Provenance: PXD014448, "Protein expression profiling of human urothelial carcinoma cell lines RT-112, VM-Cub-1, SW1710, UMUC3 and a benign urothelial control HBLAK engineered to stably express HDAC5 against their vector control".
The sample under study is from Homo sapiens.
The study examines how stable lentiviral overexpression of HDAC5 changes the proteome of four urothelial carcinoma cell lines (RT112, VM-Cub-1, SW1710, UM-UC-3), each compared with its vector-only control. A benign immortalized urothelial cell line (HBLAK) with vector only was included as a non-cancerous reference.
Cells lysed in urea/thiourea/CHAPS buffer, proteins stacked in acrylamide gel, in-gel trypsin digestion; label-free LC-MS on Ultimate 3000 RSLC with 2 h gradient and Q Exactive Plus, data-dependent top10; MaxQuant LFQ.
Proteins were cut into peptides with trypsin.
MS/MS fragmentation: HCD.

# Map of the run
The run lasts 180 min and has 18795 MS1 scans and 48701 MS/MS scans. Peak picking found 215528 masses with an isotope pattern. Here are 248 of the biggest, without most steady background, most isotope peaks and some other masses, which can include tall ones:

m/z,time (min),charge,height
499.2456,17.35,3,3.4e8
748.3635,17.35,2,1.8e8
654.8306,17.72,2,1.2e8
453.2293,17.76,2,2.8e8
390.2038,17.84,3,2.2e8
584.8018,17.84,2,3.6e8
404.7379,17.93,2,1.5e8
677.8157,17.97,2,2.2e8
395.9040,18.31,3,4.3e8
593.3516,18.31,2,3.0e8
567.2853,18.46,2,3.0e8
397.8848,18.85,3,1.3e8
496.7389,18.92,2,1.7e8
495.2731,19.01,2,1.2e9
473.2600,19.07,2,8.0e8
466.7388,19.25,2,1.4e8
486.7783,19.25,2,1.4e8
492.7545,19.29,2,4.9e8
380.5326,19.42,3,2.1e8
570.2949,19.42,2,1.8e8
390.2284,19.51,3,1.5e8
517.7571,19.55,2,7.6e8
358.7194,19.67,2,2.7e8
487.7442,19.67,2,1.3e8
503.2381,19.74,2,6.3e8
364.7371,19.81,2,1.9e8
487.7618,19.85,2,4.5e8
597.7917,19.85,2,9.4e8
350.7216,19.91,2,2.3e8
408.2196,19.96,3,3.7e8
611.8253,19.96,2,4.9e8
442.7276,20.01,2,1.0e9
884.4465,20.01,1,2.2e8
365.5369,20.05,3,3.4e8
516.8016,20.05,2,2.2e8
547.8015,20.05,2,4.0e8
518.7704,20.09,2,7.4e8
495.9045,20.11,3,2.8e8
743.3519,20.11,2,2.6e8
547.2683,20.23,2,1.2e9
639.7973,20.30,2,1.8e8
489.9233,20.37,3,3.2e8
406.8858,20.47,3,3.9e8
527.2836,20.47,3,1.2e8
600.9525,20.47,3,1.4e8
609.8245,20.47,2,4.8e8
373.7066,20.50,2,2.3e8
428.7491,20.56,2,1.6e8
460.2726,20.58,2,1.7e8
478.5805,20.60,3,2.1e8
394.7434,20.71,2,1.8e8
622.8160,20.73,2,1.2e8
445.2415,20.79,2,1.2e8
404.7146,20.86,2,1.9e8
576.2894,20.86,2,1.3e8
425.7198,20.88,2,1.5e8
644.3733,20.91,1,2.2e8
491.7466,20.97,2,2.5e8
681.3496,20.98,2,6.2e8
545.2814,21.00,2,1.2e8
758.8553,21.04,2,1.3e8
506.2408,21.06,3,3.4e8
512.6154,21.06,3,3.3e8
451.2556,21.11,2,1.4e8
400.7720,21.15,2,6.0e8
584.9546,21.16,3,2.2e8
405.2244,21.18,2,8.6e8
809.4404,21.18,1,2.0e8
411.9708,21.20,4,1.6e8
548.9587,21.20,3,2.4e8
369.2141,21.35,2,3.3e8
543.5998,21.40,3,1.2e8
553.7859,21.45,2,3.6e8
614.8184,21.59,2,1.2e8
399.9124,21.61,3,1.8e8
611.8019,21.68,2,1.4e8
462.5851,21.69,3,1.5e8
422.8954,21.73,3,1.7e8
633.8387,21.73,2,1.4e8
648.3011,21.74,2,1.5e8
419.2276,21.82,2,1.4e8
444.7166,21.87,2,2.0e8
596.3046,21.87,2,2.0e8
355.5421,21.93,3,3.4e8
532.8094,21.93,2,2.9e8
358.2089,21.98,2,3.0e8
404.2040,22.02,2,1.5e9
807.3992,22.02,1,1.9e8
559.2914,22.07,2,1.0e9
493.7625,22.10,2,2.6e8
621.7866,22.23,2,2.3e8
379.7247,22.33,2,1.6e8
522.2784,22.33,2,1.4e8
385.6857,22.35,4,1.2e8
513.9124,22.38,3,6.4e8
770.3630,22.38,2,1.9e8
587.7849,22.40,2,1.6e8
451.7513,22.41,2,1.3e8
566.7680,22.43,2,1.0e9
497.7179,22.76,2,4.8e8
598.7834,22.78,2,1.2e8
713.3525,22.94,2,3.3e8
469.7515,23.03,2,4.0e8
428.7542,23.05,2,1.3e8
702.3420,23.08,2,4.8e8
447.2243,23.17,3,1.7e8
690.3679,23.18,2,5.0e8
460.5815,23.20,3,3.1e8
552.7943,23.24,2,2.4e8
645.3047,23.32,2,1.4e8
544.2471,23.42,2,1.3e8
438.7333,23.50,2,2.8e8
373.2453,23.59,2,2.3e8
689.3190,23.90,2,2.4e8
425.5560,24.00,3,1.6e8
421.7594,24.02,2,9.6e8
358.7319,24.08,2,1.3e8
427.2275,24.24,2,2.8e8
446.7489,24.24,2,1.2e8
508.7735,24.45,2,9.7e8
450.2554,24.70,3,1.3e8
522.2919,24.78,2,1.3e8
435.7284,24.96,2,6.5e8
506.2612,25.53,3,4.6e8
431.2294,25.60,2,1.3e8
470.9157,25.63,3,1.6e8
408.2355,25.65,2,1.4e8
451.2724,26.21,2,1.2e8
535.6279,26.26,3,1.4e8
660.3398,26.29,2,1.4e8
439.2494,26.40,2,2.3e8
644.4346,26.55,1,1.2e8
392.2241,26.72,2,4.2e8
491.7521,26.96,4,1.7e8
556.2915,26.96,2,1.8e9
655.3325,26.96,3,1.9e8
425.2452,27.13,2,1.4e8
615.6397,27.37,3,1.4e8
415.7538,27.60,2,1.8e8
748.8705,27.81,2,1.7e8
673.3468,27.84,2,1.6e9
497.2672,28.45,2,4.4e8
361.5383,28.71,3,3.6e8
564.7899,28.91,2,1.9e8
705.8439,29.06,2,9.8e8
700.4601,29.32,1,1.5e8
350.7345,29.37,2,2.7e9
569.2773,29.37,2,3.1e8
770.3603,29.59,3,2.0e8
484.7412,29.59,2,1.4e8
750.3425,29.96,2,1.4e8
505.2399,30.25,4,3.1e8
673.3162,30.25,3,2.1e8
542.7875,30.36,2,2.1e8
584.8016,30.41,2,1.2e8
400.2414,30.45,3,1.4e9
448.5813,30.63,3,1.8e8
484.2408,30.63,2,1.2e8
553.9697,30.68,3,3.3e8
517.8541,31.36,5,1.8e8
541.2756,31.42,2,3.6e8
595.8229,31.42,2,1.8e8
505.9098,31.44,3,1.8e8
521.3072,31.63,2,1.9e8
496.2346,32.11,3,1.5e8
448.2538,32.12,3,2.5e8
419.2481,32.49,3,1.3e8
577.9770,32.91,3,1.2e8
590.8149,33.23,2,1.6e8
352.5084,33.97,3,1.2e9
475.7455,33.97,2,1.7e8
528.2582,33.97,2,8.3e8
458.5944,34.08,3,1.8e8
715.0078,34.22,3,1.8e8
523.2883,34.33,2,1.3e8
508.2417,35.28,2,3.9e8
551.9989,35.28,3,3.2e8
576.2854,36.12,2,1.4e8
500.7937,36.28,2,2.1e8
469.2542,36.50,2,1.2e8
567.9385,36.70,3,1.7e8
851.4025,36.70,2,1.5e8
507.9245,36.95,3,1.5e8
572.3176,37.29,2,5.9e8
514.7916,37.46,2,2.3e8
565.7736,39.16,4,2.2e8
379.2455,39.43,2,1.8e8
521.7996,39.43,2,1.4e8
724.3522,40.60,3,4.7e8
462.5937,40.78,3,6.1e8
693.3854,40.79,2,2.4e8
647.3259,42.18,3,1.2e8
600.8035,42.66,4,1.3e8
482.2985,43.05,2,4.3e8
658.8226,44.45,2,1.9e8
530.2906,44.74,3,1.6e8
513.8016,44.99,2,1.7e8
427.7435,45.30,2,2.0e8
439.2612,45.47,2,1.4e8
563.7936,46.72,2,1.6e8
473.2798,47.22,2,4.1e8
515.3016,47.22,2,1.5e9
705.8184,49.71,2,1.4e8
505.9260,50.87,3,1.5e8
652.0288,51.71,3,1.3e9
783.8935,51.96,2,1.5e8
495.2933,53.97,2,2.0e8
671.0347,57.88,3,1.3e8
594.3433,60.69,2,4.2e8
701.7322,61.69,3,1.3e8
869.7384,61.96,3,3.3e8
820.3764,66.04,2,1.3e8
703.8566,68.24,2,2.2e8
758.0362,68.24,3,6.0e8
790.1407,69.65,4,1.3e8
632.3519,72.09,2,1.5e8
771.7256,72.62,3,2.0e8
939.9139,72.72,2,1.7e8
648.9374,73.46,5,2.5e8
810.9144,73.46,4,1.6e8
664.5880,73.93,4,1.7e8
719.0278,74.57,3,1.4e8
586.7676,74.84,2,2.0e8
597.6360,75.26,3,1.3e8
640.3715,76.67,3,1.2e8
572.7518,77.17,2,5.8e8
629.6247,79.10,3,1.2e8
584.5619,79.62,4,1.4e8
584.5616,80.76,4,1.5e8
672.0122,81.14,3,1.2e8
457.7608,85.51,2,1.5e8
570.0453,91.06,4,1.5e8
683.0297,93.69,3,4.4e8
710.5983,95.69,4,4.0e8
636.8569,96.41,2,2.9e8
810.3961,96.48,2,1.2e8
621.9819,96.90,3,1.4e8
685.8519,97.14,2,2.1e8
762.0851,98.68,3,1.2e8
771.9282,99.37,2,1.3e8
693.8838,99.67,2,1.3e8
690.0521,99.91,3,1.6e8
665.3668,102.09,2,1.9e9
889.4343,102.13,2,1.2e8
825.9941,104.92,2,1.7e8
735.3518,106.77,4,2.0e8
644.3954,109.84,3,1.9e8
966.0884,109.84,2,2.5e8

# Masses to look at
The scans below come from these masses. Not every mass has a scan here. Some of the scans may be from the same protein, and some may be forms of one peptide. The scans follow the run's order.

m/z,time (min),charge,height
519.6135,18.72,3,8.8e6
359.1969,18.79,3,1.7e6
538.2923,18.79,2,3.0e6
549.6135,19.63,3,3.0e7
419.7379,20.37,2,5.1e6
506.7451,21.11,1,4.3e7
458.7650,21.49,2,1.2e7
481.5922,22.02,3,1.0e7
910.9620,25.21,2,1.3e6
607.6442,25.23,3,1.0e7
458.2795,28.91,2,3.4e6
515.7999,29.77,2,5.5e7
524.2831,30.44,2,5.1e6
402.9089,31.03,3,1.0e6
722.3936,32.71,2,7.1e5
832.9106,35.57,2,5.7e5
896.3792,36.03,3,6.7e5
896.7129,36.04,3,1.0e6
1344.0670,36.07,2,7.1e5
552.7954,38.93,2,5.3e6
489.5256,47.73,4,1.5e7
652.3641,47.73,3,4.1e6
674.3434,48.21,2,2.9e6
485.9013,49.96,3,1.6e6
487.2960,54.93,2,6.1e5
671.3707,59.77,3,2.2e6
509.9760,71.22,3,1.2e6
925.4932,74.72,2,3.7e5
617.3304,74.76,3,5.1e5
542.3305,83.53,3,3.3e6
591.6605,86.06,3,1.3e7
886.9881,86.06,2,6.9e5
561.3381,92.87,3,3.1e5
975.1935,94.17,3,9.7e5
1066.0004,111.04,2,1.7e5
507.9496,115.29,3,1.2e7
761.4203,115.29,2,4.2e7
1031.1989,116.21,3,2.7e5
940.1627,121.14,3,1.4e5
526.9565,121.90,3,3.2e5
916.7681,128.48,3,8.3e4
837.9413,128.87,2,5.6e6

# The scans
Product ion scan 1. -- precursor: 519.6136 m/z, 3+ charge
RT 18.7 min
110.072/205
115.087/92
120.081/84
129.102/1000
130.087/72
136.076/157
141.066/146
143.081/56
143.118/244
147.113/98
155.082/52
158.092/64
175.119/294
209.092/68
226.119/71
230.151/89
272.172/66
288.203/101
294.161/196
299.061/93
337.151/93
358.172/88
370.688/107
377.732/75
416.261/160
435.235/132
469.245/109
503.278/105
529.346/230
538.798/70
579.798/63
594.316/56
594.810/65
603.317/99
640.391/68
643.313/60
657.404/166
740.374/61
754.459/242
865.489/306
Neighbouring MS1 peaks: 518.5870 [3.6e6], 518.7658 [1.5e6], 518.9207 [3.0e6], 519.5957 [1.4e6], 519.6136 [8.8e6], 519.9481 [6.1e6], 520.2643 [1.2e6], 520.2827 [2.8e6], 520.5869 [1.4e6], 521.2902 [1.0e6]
Candidates, best first:
1. [Carbamidomethyl]-TKEAGMQPQLQIR, weak
Ion assignments: 175.119 y1, 288.203 y2, 416.261 y3, 529.346 y4, 657.404 y5, 754.459 y6, 377.732 y6++, 158.092 y1-NH3, 865.489 y7-NH3, 469.245 b4-H2O

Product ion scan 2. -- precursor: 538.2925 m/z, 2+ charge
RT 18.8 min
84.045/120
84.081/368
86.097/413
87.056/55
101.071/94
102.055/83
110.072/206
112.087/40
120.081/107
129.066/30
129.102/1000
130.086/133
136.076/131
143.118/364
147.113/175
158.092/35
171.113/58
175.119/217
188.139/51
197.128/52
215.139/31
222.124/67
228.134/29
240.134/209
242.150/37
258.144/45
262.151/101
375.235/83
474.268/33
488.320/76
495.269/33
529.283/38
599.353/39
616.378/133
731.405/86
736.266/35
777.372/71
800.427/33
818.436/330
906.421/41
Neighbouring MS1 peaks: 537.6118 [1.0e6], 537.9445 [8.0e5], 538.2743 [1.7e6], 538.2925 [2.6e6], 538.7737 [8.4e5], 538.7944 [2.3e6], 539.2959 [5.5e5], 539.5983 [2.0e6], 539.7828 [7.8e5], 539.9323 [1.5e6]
Candidates, best first:
1. EKSDQLLSR, very strong
Ion assignments: 175.119 y1, 262.151 y2, 375.235 y3, 488.320 y4, 616.378 y5, 731.405 y6, 818.436 y7, 258.144 b2, 158.092 y1-NH3, 599.353 y5-NH3, 800.427 y7-H2O, 240.134 b2-H2O, 102.055 a1, 529.283 parent-H2O++, 84.045 E-H2O immonium, 84.081 K-NH3 immonium, 86.097 L/I immonium, 101.071 Q immonium, 112.087 R-NH3 immonium

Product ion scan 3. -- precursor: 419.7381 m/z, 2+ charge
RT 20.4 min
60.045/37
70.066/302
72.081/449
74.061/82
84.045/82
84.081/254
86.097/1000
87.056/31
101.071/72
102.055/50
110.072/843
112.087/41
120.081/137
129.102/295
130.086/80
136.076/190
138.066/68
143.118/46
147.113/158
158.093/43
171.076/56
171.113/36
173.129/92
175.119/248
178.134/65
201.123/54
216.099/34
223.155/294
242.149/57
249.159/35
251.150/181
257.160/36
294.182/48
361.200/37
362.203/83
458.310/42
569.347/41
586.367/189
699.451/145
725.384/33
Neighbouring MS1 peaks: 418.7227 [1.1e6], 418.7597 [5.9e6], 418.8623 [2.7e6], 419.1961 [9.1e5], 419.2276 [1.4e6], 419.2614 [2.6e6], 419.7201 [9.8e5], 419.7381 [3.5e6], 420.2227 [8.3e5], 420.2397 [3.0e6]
Candidates, best first:
1. LSYISQK, very strong
Ion assignments: 147.113 y1, 362.203 y3, 725.384 y6, 201.123 b2, 129.102 y1-H2O, 130.086 y1-NH3, 257.160 y2-H2O, 173.129 a2, 60.045 S immonium, 84.045 Q-NH3 immonium, 84.081 K-NH3 immonium, 86.097 L/I immonium, 101.071 Q immonium, 136.076 Y immonium

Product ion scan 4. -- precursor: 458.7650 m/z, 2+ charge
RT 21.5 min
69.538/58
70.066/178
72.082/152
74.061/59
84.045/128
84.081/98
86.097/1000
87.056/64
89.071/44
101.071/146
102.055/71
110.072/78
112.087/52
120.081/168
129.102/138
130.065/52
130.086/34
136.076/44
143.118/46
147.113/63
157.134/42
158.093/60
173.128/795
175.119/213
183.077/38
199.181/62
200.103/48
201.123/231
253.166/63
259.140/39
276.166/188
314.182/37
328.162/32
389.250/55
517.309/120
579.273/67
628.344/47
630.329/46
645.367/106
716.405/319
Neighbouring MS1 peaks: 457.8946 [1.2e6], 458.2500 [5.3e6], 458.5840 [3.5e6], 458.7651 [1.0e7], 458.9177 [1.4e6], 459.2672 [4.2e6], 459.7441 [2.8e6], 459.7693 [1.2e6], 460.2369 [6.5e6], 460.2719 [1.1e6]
Candidates, best first:
1. SLAQQLTR, very strong
Ion assignments: 175.119 y1, 276.166 y2, 389.250 y3, 517.309 y4, 645.367 y5, 716.405 y6, 201.123 b2, 158.093 y1-NH3, 259.140 y2-NH3, 628.344 y5-NH3, 314.182 y5-H2O++, 173.128 a2, 200.103 internal AQ, 328.162 internal AQQ, 74.061 T immonium, 84.045 Q-NH3 immonium, 86.097 L/I immonium, 101.071 Q immonium, 112.087 R-NH3 immonium

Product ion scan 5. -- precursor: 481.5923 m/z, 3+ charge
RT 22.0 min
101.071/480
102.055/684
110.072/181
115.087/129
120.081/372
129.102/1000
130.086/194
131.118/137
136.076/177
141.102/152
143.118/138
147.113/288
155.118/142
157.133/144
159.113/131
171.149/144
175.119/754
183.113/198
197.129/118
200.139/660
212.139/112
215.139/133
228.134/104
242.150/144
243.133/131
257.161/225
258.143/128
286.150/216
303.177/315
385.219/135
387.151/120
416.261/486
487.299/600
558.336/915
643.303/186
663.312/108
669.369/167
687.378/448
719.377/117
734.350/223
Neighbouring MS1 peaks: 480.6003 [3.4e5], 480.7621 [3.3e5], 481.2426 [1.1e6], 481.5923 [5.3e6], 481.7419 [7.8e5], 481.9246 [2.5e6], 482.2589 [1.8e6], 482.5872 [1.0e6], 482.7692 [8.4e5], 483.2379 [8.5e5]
Candidates, best first:
1. [Carbamidomethyl]-AKQEELEAALQR, weak
2. AK[Carbamidomethyl]QEELEAALQR, very weak
Same sequence; the site is what is uncertain.
Ion assignments (top candidate): 175.119 y1, 303.177 y2, 416.261 y3, 487.299 y4, 558.336 y5, 687.378 y6, 257.161 b2, 385.219 b3, 643.303 b5, 286.150 y2-NH3, 669.369 y6-H2O, 120.081 b2-H2O++, 101.071 a1, 215.139 internal EL-CO, 242.150 internal LQ, 243.133 internal EL, 387.151 internal QEE, 102.055 E immonium

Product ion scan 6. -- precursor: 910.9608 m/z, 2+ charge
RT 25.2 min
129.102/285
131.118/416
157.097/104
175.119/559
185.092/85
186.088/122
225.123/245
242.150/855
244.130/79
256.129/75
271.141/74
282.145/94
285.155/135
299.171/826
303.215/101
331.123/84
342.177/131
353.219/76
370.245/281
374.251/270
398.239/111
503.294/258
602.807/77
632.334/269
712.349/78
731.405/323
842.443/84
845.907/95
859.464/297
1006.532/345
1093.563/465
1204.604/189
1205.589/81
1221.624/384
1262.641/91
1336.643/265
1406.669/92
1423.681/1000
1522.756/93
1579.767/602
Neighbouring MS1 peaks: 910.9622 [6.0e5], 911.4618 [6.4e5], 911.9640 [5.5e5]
Candidates, best first:
1. LQGVSDQSFQVEEAKR, very strong
Ion assignments: 175.119 y1, 303.215 y2, 374.251 y3, 503.294 y4, 632.334 y5, 731.405 y6, 859.464 y7, 1006.532 y8, 1093.563 y9, 1221.624 y10, 1336.643 y11, 1423.681 y12, 712.349 y12++, 1522.756 y13, 1579.767 y14, 242.150 b2, 299.171 b3, 398.239 b4, 842.443 y7-NH3, 1204.604 y10-NH3, 602.807 y10-NH3++, 845.907 y15-NH3++, 225.123 b2-NH3, 282.145 b3-NH3, 370.245 a4, 129.102 internal GV-CO, 157.097 internal GV, 186.088 internal QG, 244.130 internal GVS, 285.155 internal QGV, 331.123 internal SDQ

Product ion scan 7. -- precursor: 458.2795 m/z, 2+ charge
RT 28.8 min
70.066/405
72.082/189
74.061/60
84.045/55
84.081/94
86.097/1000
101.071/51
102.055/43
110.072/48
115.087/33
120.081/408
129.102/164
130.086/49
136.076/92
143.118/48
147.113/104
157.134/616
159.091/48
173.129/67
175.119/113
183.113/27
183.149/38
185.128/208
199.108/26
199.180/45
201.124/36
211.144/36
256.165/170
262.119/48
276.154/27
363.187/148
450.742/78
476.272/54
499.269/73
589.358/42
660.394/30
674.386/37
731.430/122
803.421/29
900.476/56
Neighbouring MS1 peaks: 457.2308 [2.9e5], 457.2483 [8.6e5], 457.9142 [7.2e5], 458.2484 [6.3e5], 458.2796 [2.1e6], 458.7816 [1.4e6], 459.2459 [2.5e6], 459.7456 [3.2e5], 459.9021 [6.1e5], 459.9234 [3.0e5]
Candidates, best first:
1. AIAALISEK, very strong
Ion assignments: 147.113 y1, 276.154 y2, 363.187 y3, 476.272 y4, 589.358 y5, 660.394 y6, 731.430 y7, 185.128 b2, 256.165 b3, 129.102 y1-H2O, 130.086 y1-NH3, 157.134 a2, 173.129 internal IS-CO, 183.113 internal IS-H2O, 201.124 internal IS, 84.045 E-H2O immonium, 84.081 K-NH3 immonium, 86.097 L/I immonium, 102.055 E immonium
Apparently also in the isolation window: GGFLPPEEIKER (3+, m/z 457.91): 175.119 y1, 262.119 b3, 674.386 y5, 803.421 y6, 900.476 y7

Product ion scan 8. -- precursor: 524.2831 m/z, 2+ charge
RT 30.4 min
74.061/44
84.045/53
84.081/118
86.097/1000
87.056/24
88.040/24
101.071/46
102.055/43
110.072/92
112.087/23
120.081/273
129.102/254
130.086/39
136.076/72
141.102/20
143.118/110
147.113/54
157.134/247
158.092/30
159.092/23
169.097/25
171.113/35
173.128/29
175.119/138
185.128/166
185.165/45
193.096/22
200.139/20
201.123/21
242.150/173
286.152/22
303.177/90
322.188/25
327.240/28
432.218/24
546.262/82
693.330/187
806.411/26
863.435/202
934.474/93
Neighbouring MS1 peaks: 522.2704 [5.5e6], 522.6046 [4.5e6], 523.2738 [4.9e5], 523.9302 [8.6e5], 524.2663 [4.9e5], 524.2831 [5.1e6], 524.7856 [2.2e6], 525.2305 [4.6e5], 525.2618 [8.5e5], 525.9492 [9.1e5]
Candidates, best first:
1. LAGLFNEQR, very strong
Ion assignments: 175.119 y1, 303.177 y2, 432.218 y3, 546.262 y4, 693.330 y5, 806.411 y6, 863.435 y7, 934.474 y8, 185.128 b2, 242.150 b3, 158.092 y1-NH3, 286.152 y2-NH3, 157.134 a2, 143.118 internal GL-CO, 171.113 internal GL, 84.045 E-H2O immonium, 86.097 L/I immonium, 87.056 N immonium, 101.071 Q immonium, 102.055 E immonium, 112.087 R-NH3 immonium, 120.081 F immonium

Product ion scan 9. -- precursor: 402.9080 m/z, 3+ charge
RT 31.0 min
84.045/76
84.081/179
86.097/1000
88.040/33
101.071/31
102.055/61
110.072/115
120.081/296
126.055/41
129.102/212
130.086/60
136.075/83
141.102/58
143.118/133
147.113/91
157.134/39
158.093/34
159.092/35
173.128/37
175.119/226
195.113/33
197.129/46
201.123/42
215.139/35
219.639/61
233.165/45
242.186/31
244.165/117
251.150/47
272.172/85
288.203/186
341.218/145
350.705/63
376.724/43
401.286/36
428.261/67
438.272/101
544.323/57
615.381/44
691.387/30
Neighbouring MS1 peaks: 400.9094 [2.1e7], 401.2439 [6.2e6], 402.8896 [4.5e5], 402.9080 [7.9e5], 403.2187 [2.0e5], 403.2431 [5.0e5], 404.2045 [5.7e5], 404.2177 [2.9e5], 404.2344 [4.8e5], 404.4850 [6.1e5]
Candidates, best first:
1. EKIDIGLPPPK, strong
Ion assignments: 147.113 y1, 244.165 y2, 341.218 y3, 438.272 y4, 219.639 y4++, 129.102 y1-H2O, 130.086 y1-NH3, 102.055 a1, 84.045 E-H2O immonium, 84.081 K-NH3 immonium, 86.097 L/I immonium, 88.040 D immonium

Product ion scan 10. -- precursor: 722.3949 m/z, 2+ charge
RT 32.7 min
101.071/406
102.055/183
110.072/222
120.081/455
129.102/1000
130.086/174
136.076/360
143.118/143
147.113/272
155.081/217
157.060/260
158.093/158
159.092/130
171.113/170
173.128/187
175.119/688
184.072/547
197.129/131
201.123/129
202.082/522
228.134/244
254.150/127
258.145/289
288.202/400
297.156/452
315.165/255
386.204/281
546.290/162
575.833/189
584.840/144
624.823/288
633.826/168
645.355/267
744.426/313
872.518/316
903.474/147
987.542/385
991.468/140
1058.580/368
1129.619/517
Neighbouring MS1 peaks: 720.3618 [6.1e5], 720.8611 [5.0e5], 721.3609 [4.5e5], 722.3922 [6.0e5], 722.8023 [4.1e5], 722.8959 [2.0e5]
Candidates, best first:
1. [Carbamidomethyl]-GSLAADKVVEEIR, moderate
Ion assignments: 175.119 y1, 288.202 y2, 546.290 y4, 645.355 y5, 744.426 y6, 872.518 y7, 987.542 y8, 1058.580 y9, 1129.619 y10, 202.082 b2, 315.165 b3, 386.204 b4, 158.093 y1-NH3, 184.072 b2-H2O, 297.156 b3-H2O, 173.128 internal SL-CO, 201.123 internal SL, 102.055 E immonium

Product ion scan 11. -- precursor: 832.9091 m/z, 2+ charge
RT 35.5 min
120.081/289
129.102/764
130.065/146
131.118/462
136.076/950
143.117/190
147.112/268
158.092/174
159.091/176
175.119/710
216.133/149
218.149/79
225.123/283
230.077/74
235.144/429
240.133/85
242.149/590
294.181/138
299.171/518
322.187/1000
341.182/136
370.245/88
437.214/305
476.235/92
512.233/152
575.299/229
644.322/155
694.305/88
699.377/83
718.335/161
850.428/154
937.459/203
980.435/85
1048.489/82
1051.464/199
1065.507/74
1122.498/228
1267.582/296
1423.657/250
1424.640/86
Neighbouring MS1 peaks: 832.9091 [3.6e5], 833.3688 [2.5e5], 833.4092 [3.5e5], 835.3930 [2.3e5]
Compared with scan 6, the neutral mass is about 156.10 Da lighter. Recurring here: that scan's b2 and b3. Shifted by that mass: that scan's y2 to 147.112 (y1 here), y3 to 218.149 (y2 here), y5 to 476.235 (y4 here), y6 to 575.299 (y5 here), y8 to 850.428 (y7 here).
Candidates, best first:
1. LQGVSDQSFQVEEAK, very strong
Ion assignments: 147.112 y1, 218.149 y2, 476.235 y4, 575.299 y5, 850.428 y7, 937.459 y8, 1065.507 y9, 1267.582 y11, 1423.657 y13, 242.149 b2, 299.171 b3, 129.102 y1-H2O, 1048.489 y9-NH3, 225.123 b2-NH3, 120.081 F immonium

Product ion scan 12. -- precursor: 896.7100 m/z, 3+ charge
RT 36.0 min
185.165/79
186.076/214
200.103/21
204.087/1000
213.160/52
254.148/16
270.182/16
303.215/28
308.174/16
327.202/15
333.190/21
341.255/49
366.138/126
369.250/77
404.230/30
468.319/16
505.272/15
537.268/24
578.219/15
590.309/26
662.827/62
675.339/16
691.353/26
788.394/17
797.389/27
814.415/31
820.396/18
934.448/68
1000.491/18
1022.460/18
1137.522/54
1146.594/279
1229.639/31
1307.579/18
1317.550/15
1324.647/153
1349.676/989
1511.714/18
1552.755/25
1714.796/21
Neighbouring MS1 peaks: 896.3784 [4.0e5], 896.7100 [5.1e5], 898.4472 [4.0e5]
Candidates, best first:
1. VIN[Glycan:HexNAc2Hex7]ETWAWK via the M+1 peak, strong
Ion assignments: 333.190 y2, 404.230 y3, 590.309 y4, 691.353 y5, 820.396 y6, 934.448 y7, 213.160 b2, 327.202 b3, 814.415 b7, 1000.491 b8, 797.389 b7-NH3, 185.165 a2, 186.076 HexNAc-H2O oxonium, 204.087 HexNAc oxonium, 366.138 HexHexNAc oxonium, 675.339 Y1++, 1146.594 Y0, 1349.676 Y1, 1552.755 Y2, 1714.796 Y3

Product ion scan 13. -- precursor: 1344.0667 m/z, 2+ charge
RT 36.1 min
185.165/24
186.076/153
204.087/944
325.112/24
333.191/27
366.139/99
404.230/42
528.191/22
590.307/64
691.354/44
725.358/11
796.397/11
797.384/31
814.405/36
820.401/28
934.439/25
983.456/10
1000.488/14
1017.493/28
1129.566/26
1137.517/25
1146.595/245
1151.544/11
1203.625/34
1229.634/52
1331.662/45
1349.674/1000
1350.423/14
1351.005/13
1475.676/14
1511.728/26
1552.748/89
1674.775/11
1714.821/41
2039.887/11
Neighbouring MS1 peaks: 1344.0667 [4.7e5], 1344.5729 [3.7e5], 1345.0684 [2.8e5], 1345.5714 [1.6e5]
Candidates, best first:
1. VIN[Glycan:HexNAc2Hex7]ETWAWK, strong
Ion assignments: 333.191 y2, 404.230 y3, 590.307 y4, 691.354 y5, 820.401 y6, 934.439 y7, 814.405 b7, 1000.488 b8, 725.358 b6-H2O, 796.397 b7-H2O, 797.384 b7-NH3, 983.456 b8-NH3, 185.165 a2, 186.076 HexNAc-H2O oxonium, 204.087 HexNAc oxonium, 366.139 HexHexNAc oxonium, 528.191 Hex2HexNAc oxonium, 1146.595 Y0, 1349.674 Y1, 1552.748 Y2

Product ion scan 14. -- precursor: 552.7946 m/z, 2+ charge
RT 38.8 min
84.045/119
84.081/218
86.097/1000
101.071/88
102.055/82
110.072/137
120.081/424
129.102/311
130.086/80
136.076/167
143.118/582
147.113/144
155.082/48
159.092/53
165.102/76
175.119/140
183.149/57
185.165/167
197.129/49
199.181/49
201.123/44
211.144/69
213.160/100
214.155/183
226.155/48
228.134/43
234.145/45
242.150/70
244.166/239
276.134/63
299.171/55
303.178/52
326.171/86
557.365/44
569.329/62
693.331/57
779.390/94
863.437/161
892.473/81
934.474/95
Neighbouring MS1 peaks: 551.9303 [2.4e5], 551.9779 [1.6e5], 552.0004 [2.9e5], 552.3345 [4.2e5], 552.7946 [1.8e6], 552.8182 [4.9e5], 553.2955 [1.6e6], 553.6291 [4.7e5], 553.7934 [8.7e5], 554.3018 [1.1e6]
Compared with scan 8, the neutral mass is about 57.02 Da heavier. The peaks in common include scan 8's y1, y2, y5, y7 and y8. Shifted by that mass: scan 8's b2 to 242.150, b3 to 299.171.
Candidates, best first:
1. [Carbamidomethyl]-LAGLFNEQR, moderate
Ion assignments: 175.119 y1, 303.178 y2, 693.331 y5, 863.437 y7, 934.474 y8, 242.150 b2, 299.171 b3, 143.118 a1, 214.155 a2, 84.045 E-H2O immonium, 86.097 L/I immonium, 101.071 Q immonium, 102.055 E immonium, 120.081 F immonium

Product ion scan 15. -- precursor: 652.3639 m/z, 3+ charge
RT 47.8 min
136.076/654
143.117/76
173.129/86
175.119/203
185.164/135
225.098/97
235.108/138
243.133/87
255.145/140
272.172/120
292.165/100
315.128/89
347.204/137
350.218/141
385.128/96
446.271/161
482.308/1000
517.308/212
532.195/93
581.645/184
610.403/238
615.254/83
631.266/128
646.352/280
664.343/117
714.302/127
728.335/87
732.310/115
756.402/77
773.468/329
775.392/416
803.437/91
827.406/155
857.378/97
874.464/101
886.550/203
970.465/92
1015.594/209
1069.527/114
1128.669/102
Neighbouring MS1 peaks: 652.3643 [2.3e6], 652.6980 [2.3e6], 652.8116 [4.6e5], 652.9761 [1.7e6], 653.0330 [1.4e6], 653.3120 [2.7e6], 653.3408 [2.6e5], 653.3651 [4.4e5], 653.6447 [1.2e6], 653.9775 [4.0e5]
Candidates, best first:
1. VLHGEQYLELYKPLPR, very strong
Ion assignments: 175.119 y1, 272.172 y2, 482.308 y4, 610.403 y5, 773.468 y6, 886.550 y7, 1015.594 y8, 1128.669 y9, 803.437 y13++, 581.645 y14+++, 350.218 b3, 664.343 b6, 827.406 b7, 1069.527 b9, 255.145 y2-NH3, 185.164 a2, 646.352 parent-H2O+++, 243.133 internal LE, 292.165 internal YK, 315.128 internal GEQ, 136.076 Y immonium

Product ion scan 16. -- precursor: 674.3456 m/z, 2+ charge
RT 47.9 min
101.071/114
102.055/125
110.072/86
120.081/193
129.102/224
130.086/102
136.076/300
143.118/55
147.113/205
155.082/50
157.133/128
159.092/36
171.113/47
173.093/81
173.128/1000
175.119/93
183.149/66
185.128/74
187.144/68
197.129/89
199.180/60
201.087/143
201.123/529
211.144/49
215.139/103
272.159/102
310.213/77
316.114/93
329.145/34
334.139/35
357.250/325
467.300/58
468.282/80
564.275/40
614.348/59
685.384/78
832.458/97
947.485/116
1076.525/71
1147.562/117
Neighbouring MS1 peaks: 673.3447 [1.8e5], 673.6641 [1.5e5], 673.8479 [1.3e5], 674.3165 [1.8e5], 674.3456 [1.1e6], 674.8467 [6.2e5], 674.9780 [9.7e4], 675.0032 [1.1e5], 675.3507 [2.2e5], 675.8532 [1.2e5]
Candidates, best first:
1. SLAEDFAEQPIK, very strong
Ion assignments: 147.113 y1, 357.250 y3, 614.348 y5, 685.384 y6, 832.458 y7, 947.485 y8, 1076.525 y9, 1147.562 y10, 201.123 b2, 272.159 b3, 129.102 y1-H2O, 130.086 y1-NH3, 467.300 y4-H2O, 468.282 y4-NH3, 173.128 a2, 157.133 internal LA-CO, 173.093 internal AE-CO, 183.149 internal PI-CO, 185.128 internal LA, 201.087 internal AE, 211.144 internal PI, 316.114 internal AED, 329.145 internal AEQ, 334.139 internal DFA, 101.071 Q immonium, 102.055 E immonium, 120.081 F immonium

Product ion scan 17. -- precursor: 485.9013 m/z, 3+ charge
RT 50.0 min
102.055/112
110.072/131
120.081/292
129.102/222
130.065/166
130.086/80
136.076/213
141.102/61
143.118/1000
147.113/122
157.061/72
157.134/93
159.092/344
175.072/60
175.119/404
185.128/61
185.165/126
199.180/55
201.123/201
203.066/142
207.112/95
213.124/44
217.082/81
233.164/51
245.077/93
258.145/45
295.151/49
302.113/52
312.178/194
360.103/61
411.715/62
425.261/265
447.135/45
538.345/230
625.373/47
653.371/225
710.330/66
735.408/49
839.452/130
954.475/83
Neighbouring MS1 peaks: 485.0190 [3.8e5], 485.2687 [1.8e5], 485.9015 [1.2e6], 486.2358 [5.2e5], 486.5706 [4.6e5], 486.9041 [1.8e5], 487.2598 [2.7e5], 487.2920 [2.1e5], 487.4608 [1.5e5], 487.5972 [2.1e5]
Candidates, best first:
1. [Carbamidomethyl]-ISDEDWDIIHR, moderate
Ion assignments: 175.119 y1, 312.178 y2, 425.261 y3, 538.345 y4, 653.371 y5, 839.452 y6, 954.475 y7, 258.145 b2, 295.151 y2-NH3, 411.715 y6-NH3++, 143.118 a1, 175.072 internal SD-CO, 203.066 internal SD, 217.082 internal DE-CO, 245.077 internal DE, 302.113 internal DW, 360.103 internal DED, 447.135 internal SDED, 102.055 E immonium, 110.072 H immonium, 159.092 W immonium

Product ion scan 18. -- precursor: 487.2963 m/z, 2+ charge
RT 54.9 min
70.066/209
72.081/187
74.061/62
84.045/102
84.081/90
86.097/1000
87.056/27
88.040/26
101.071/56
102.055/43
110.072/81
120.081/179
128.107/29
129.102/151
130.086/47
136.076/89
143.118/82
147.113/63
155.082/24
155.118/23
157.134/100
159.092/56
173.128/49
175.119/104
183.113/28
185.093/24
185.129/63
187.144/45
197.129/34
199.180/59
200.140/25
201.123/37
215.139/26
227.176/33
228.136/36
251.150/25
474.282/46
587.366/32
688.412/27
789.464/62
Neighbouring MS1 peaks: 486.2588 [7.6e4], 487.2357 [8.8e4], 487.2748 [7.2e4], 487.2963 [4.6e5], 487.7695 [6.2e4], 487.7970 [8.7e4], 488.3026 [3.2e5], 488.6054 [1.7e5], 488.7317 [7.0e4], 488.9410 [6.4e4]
Candidates, best first:
1. LATTLWLR, very strong
Ion assignments: 175.119 y1, 474.282 y3, 587.366 y4, 688.412 y5, 789.464 y6, 185.129 b2, 157.134 a2, 187.144 internal TL-CO, 197.129 internal TL-H2O, 215.139 internal TL, 74.061 T immonium, 86.097 L/I immonium, 159.092 W immonium

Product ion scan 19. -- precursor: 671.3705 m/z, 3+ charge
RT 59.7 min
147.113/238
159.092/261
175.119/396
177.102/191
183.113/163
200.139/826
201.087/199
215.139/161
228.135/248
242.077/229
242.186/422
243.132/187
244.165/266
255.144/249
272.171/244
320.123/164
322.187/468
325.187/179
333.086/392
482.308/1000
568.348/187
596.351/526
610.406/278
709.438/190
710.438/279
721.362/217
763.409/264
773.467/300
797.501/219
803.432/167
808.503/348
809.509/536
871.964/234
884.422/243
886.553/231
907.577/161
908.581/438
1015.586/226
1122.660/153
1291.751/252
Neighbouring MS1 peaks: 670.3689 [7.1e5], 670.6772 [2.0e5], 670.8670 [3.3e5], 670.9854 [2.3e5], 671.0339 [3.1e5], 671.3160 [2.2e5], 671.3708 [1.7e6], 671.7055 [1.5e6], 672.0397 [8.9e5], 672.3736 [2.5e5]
Relative to scan 15, the neutral mass is about 57.02 Da heavier. Recurring here: that scan's y1, y2, y4, y5, y6, y7, y8 and y13++. Moved by the same mass: scan 15's b6 to 721.362, b7 to 884.422.
Candidates, best first:
1. [Carbamidomethyl]-VLHGEQYLELYKPLPR, moderate
Ion assignments: 175.119 y1, 272.171 y2, 482.308 y4, 610.406 y5, 773.467 y6, 886.553 y7, 1015.586 y8, 1291.751 y10, 803.432 y13++, 871.964 y14++, 721.362 b6, 884.422 b7, 255.144 y2-NH3, 242.186 a2

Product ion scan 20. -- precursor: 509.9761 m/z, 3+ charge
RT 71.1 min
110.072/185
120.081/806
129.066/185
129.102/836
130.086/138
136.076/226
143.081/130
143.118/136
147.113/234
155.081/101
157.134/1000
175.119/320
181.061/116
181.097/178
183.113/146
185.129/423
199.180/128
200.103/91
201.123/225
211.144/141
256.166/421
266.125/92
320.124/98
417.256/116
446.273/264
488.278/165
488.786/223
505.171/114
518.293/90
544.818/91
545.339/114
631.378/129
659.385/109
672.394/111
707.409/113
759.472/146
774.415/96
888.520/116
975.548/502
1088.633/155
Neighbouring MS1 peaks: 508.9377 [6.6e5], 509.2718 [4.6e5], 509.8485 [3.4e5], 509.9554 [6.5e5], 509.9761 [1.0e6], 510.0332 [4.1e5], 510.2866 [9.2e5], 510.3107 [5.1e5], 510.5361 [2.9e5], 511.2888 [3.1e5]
Against scan 7, this peptide measures about 612.36 Da heavier. The peaks in common include scan 7's b2 and b3. Shifted by that mass: scan 7's y1 to 759.472 (y6 here), y2 to 888.520 (y7 here), y3 to 975.548 (y8 here), y4 to 1088.633 (y9 here).
Candidates, best first:
1. AIAALISEKLETLR, very strong
Ion assignments: 175.119 y1, 518.293 y4, 631.378 y5, 759.472 y6, 888.520 y7, 975.548 y8, 488.278 y8++, 1088.633 y9, 544.818 y9++, 672.394 y12++, 185.129 b2, 256.166 b3, 157.134 a2, 143.081 internal AA, 183.113 internal IS-H2O, 201.123 internal IS

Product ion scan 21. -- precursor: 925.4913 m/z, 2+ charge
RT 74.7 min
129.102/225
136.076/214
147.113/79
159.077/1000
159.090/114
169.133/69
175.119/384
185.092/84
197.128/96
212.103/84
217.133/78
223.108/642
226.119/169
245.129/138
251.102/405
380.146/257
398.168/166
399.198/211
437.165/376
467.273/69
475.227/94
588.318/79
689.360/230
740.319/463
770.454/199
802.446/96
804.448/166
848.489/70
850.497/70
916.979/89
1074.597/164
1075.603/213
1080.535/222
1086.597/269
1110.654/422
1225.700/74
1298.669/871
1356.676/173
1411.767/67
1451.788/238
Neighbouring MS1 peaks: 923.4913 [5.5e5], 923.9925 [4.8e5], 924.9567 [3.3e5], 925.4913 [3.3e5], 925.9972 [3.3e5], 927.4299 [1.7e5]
Candidates, best first:
1. [Acetyl]-AERPEDLNLPNAVITR, strong
Ion assignments: 175.119 y1, 770.454 y7, 1110.654 y10, 1225.700 y11, 1451.788 y13, 804.448 y14++, 399.198 b3, 740.319 b6, 1080.535 b9, 475.227 b8-H2O++, 916.979 parent-NH3++

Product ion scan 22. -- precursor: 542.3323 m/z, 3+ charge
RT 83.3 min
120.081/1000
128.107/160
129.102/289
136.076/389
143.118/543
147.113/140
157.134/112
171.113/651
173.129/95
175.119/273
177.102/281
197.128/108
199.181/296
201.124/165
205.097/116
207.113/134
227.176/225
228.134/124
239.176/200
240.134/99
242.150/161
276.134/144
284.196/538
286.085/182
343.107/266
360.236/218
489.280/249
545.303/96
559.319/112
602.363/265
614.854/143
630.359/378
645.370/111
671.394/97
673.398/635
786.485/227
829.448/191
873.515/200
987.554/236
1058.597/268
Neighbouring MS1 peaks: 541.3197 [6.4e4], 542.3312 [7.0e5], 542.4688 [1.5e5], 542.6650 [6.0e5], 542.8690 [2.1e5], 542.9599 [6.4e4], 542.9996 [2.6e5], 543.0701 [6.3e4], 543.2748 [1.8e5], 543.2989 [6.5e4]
Candidates, best first:
1. LGLLGLANSLAIEGRK, very strong
Ion assignments: 147.113 y1, 360.236 y3, 489.280 y4, 602.363 y5, 673.398 y6, 786.485 y7, 873.515 y8, 987.554 y9, 1058.597 y10, 614.854 y12++, 671.394 y13++, 171.113 b2, 284.196 b3, 129.102 y1-H2O, 143.118 a2, 173.129 internal SL-CO, 199.181 internal LL-CO, 201.124 internal SL, 227.176 internal LL, 242.150 internal GLA

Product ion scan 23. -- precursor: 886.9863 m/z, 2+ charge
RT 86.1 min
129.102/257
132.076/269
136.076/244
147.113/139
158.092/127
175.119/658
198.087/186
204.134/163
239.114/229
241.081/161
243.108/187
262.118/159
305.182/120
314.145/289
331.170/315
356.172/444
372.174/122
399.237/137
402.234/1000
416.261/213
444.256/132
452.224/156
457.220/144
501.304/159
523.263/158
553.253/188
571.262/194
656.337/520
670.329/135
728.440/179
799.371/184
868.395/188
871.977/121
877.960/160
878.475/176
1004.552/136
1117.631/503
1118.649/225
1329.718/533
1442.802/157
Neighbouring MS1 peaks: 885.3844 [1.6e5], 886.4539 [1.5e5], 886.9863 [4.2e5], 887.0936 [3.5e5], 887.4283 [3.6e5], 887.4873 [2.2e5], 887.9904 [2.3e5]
Candidates, best first:
1. SSRLPDIFEAQIAGLR, strong
Ion assignments: 175.119 y1, 416.261 y4, 728.440 y7, 1004.552 y9, 1117.631 y10, 1329.718 y12, 1442.802 y13, 331.170 b3, 444.256 b4, 656.337 b6, 523.263 b9++, 158.092 y1-NH3, 399.237 y4-NH3, 314.145 b3-NH3, 878.475 parent-NH3++

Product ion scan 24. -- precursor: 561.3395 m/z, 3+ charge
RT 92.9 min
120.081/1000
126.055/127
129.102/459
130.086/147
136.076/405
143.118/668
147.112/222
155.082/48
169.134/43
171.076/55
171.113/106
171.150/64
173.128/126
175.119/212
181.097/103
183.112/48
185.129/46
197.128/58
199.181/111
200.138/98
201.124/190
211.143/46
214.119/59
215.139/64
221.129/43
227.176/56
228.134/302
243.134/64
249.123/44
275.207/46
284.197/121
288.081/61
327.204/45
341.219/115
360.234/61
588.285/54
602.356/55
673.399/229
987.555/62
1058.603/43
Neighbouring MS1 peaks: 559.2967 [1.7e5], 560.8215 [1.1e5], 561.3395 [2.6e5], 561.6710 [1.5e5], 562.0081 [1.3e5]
Compared with scan 22, this peptide measures about 57.02 Da heavier. The peaks in common include that scan's y1, y3, y5, y6, y9 and y10. Moved by the same mass: that scan's b2 to 228.134, b3 to 341.219.
Candidates, best first:
1. [Carbamidomethyl]-LGLLGLANSLAIEGRK, strong
Ion assignments: 147.112 y1, 360.234 y3, 602.356 y5, 673.399 y6, 987.555 y9, 1058.603 y10, 171.113 b1, 228.134 b2, 341.219 b3, 129.102 y1-H2O, 130.086 y1-NH3, 143.118 a1, 200.138 a2, 284.197 internal GLL

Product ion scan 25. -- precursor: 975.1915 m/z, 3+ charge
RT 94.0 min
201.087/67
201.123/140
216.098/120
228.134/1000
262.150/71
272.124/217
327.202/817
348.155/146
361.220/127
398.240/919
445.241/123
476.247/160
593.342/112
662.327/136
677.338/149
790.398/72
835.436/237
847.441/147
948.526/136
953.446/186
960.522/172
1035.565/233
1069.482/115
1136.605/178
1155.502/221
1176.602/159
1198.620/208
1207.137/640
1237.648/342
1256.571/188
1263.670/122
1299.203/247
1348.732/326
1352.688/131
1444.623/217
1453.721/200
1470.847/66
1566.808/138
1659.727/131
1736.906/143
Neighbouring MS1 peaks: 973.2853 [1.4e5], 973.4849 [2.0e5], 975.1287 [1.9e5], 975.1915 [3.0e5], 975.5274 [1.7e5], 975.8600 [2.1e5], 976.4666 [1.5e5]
Candidates, best first:
1. [Carbamidomethyl]-VAVAIPNRPPDAVLTDTTSLNQAALYR, moderate
Ion assignments: 593.342 y5, 835.436 y7, 948.526 y8, 1035.565 y9, 1136.605 y10, 1237.648 y11, 1352.688 y12, 1453.721 y13, 1566.808 y14, 1736.906 y16, 1207.137 y22++, 1263.670 y23++, 1299.203 y24++, 1348.732 y25++, 228.134 b2, 327.202 b3, 398.240 b4, 1470.847 b14, 1198.620 y22-NH3++, 201.123 internal SL, 677.338 internal PNRPPD

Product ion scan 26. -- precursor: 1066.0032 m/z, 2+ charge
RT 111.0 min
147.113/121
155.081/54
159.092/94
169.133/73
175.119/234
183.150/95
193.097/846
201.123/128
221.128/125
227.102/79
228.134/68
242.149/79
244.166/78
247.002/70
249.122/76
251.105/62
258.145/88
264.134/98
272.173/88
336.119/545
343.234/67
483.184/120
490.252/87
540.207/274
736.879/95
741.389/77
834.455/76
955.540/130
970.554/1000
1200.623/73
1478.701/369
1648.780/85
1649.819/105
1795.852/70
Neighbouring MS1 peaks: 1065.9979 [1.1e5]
Candidates, best first:
1. [Carbamidomethyl]-YDFGIYDDDPEIITLER, weak
Ion assignments: 175.119 y1, 970.554 y8, 1200.623 y10, 1478.701 y12, 1648.780 y14, 1795.852 y15, 336.119 b2, 483.184 b3, 540.207 b4, 193.097 a1, 227.102 internal PE

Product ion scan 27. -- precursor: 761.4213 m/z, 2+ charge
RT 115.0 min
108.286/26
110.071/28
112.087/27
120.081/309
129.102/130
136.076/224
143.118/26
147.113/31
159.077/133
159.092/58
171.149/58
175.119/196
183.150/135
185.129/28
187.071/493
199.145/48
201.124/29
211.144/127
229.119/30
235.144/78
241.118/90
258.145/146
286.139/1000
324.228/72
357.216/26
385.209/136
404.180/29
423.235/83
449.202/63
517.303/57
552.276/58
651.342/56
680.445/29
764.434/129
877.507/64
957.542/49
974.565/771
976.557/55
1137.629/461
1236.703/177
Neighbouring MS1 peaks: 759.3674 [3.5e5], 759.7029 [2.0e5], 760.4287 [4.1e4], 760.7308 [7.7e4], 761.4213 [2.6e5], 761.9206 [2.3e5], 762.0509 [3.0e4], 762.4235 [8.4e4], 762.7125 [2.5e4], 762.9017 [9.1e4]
Candidates, best first:
1. DAVVYPILVEFTR, very strong
Ion assignments: 175.119 y1, 423.235 y3, 552.276 y4, 651.342 y5, 764.434 y6, 877.507 y7, 974.565 y8, 1137.629 y9, 1236.703 y10, 187.071 b2, 286.139 b3, 385.209 b4, 957.542 y8-NH3, 159.077 a2, 258.145 a3, 357.216 a4, 171.149 internal VV-CO, 183.150 internal PI-CO, 199.145 internal VV, 201.124 internal VE-CO, 211.144 internal PI, 229.119 internal VE, 324.228 internal PIL, 112.087 R-NH3 immonium, 120.081 F immonium, 136.076 Y immonium

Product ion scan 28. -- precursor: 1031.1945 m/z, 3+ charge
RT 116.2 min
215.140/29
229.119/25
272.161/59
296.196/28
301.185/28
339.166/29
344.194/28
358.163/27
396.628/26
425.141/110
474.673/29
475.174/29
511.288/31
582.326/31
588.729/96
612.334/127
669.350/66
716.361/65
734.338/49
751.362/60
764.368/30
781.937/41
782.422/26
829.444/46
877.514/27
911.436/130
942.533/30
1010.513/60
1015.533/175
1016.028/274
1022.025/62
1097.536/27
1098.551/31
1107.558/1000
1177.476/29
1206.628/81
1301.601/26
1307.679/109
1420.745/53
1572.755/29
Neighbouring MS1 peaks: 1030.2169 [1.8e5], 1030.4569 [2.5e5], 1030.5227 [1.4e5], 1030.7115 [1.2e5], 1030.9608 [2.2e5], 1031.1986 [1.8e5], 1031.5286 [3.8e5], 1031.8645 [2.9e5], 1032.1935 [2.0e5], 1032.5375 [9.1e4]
Candidates, best first:
1. SLAEDFAEQPIK[Carbamidomethyl]DAVITVPVFFNQAER, very weak
Ion assignments: 764.368 y6, 911.436 y7, 1010.513 y8, 1107.558 y9, 1206.628 y10, 1307.679 y11, 272.161 b3, 734.338 b7, 751.362 b13++, 1572.755 b14, 215.140 internal IT, 296.196 internal VPV, 344.194 internal PVF, 511.288 internal PIK[Carbamidomethyl]D, 582.326 internal PIK[Carbamidomethyl]DA

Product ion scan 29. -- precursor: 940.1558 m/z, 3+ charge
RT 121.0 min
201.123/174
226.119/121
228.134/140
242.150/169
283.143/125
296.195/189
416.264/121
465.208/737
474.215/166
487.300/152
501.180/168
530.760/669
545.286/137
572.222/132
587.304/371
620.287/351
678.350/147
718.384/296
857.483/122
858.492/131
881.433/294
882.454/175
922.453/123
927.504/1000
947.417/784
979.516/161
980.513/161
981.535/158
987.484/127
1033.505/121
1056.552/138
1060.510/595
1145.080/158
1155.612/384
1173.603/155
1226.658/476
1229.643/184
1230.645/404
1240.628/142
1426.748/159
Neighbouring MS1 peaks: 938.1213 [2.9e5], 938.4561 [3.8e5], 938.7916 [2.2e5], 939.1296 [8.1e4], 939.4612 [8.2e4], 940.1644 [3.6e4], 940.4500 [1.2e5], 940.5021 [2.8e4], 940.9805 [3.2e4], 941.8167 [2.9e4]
Candidates, best first: no reliable match

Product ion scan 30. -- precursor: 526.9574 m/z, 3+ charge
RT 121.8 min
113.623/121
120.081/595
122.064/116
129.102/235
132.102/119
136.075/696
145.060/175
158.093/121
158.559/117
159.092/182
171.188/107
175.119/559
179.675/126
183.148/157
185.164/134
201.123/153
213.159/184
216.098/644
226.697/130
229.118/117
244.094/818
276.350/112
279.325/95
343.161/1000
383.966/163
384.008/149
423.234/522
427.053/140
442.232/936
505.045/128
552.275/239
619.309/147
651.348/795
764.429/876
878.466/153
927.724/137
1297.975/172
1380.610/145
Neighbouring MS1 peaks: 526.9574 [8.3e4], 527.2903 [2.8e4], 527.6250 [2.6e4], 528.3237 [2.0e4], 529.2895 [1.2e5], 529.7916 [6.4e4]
Against scan 27, this peptide measures about 57.02 Da heavier. Shared peaks include that scan's y1, y3, y4, y5 and y6. Shifted by that mass: that scan's b2 to 244.094, b3 to 343.161, b4 to 442.232.
Candidates, best first:
1. [Carbamidomethyl]-DAVVYPILVEFTR, moderate
Ion assignments: 175.119 y1, 423.234 y3, 552.275 y4, 651.348 y5, 764.429 y6, 244.094 b2, 343.161 b3, 442.232 b4, 158.093 y1-NH3, 145.060 a1, 216.098 a2, 185.164 internal LV-CO, 201.123 internal VE-CO, 213.159 internal LV, 229.118 internal VE, 120.081 F immonium, 136.075 Y immonium

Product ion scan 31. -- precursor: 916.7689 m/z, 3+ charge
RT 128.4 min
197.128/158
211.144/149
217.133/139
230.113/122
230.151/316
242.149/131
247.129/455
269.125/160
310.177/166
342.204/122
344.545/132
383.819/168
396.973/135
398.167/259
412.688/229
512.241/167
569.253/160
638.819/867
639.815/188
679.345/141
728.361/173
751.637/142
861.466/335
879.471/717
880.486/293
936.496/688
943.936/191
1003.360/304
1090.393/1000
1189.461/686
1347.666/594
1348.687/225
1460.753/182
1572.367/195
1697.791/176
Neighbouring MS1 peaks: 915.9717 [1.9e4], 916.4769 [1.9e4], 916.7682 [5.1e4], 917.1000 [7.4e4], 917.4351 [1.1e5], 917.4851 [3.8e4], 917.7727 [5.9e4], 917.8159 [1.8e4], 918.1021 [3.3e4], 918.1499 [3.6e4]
Candidates, best first:
1. [Myristoyl]-GNC[Carbamidomethyl]HTVGPNEALVVSGGC[Carbamidomethyl]C[Carbamidomethyl]GSDYK, very weak
Ion assignments: 310.177 y2, 512.241 y4, 569.253 y5, 1003.360 y9, 1090.393 y10, 1189.461 y11, 879.471 b6, 936.496 b7, 638.819 b10++, 1347.666 b11, 1460.753 b12, 861.466 b6-H2O, 269.125 internal GPN, 398.167 internal GPNE

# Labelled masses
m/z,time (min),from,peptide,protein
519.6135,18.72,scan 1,[Carbamidomethyl]-TKEAGMQPQLQIR (uncertain),"HYOU1, if the peptide is right"
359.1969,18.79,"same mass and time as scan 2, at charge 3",EKSDQLLSR,LAMC2
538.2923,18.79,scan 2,EKSDQLLSR,LAMC2
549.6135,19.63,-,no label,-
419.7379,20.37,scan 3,LSYISQK,LAMC2
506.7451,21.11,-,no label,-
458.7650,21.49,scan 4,SLAQQLTR,LAMC2
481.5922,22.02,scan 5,[Carbamidomethyl]-AKQEELEAALQR (uncertain),"KRT7 (or a close relative), if the peptide is right"
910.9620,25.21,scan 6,LQGVSDQSFQVEEAKR,LAMC2
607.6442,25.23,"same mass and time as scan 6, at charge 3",LQGVSDQSFQVEEAKR,LAMC2
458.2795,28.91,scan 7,AIAALISEK,DNAJC10
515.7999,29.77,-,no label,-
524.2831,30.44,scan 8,LAGLFNEQR,HYOU1
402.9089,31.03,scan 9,EKIDIGLPPPK,MRPL38
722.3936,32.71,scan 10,[Carbamidomethyl]-GSLAADKVVEEIR (uncertain),"HSD17B4, if the peptide is right"
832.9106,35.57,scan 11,LQGVSDQSFQVEEAK,LAMC2
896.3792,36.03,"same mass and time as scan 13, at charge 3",VIN[Glycan:HexNAc2Hex7]ETWAWK,HYOU1
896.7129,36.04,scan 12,VIN[Glycan:HexNAc2Hex7]ETWAWK via the M+1 peak,HYOU1
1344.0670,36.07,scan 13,VIN[Glycan:HexNAc2Hex7]ETWAWK,HYOU1
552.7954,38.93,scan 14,[Carbamidomethyl]-LAGLFNEQR (uncertain),"HYOU1, if the peptide is right"
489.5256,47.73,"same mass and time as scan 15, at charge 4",VLHGEQYLELYKPLPR,HSD17B4
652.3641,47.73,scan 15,VLHGEQYLELYKPLPR,HSD17B4
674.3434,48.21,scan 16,SLAEDFAEQPIK,HYOU1
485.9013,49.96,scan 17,[Carbamidomethyl]-ISDEDWDIIHR (uncertain),"HSD17B4, if the peptide is right"
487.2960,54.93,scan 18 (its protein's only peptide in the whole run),LATTLWLR,RETREG2 (rests on one peptide)
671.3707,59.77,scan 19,[Carbamidomethyl]-VLHGEQYLELYKPLPR (uncertain),"HSD17B4, if the peptide is right"
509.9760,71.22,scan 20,AIAALISEKLETLR,DNAJC10
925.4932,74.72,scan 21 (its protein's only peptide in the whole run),[Acetyl]-AERPEDLNLPNAVITR,POLE3 (rests on one peptide)
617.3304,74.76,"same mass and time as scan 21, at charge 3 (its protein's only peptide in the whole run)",[Acetyl]-AERPEDLNLPNAVITR,POLE3 (rests on one peptide)
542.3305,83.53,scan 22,LGLLGLANSLAIEGRK,HSD17B4
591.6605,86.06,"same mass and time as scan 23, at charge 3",SSRLPDIFEAQIAGLR,KRT7 (or a close relative)
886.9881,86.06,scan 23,SSRLPDIFEAQIAGLR,KRT7 (or a close relative)
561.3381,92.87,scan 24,[Carbamidomethyl]-LGLLGLANSLAIEGRK,HSD17B4
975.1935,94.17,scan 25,[Carbamidomethyl]-VAVAIPNRPPDAVLTDTTSLNQAALYR (uncertain),"HSD17B4, if the peptide is right"
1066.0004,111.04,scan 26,[Carbamidomethyl]-YDFGIYDDDPEIITLER (only a guess),"DNAJC10, if the peptide is right"
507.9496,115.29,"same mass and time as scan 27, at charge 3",DAVVYPILVEFTR,HYOU1
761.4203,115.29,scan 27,DAVVYPILVEFTR,HYOU1
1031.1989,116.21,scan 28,SLAEDFAEQPIK[Carbamidomethyl]DAVITVPVFFNQAER (only a guess),"HYOU1, if the peptide is right"
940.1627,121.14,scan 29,no label,-
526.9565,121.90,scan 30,[Carbamidomethyl]-DAVVYPILVEFTR (uncertain),"HYOU1, if the peptide is right"
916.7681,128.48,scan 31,[Myristoyl]-GNC[Carbamidomethyl]HTVGPNEALVVSGGC[Carbamidomethyl]C[Carbamidomethyl]GSDYK (only a guess),"FLOT2, if the peptide is right"
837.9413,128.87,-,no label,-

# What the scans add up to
- Scans 2, 3, 4, 6 and 11: 5 peptides of Laminin subunit gamma-2 (LAMC2, Q13753). These scans cover residues 825-832, 858-873, 918-926 and 976-982 of its 1193 residues.
- Scans 7 and 20: 2 peptides of DnaJ homolog subfamily C member 10 (DNAJC10, Q8IXB1). These scans cover residues 770-783 of its 793 residues. Scan 26 may belong here too.
- Scans 8, 12, 13, 16 and 27: 4 peptides of Hypoxia up-regulated protein 1 (HYOU1, Q9Y4L1). These scans cover residues 159-170, 283-291, 439-451 and 860-868 of its 999 residues. Scans 1, 14, 28 and 30 may belong here too.
- Scans 15, 22 and 24: 2 peptides of Peroxisomal multifunctional enzyme type 2 (HSD17B4, P51659). These scans cover residues 169-184 and 404-419 of its 736 residues. Scans 10, 17, 19 and 25 may belong here too.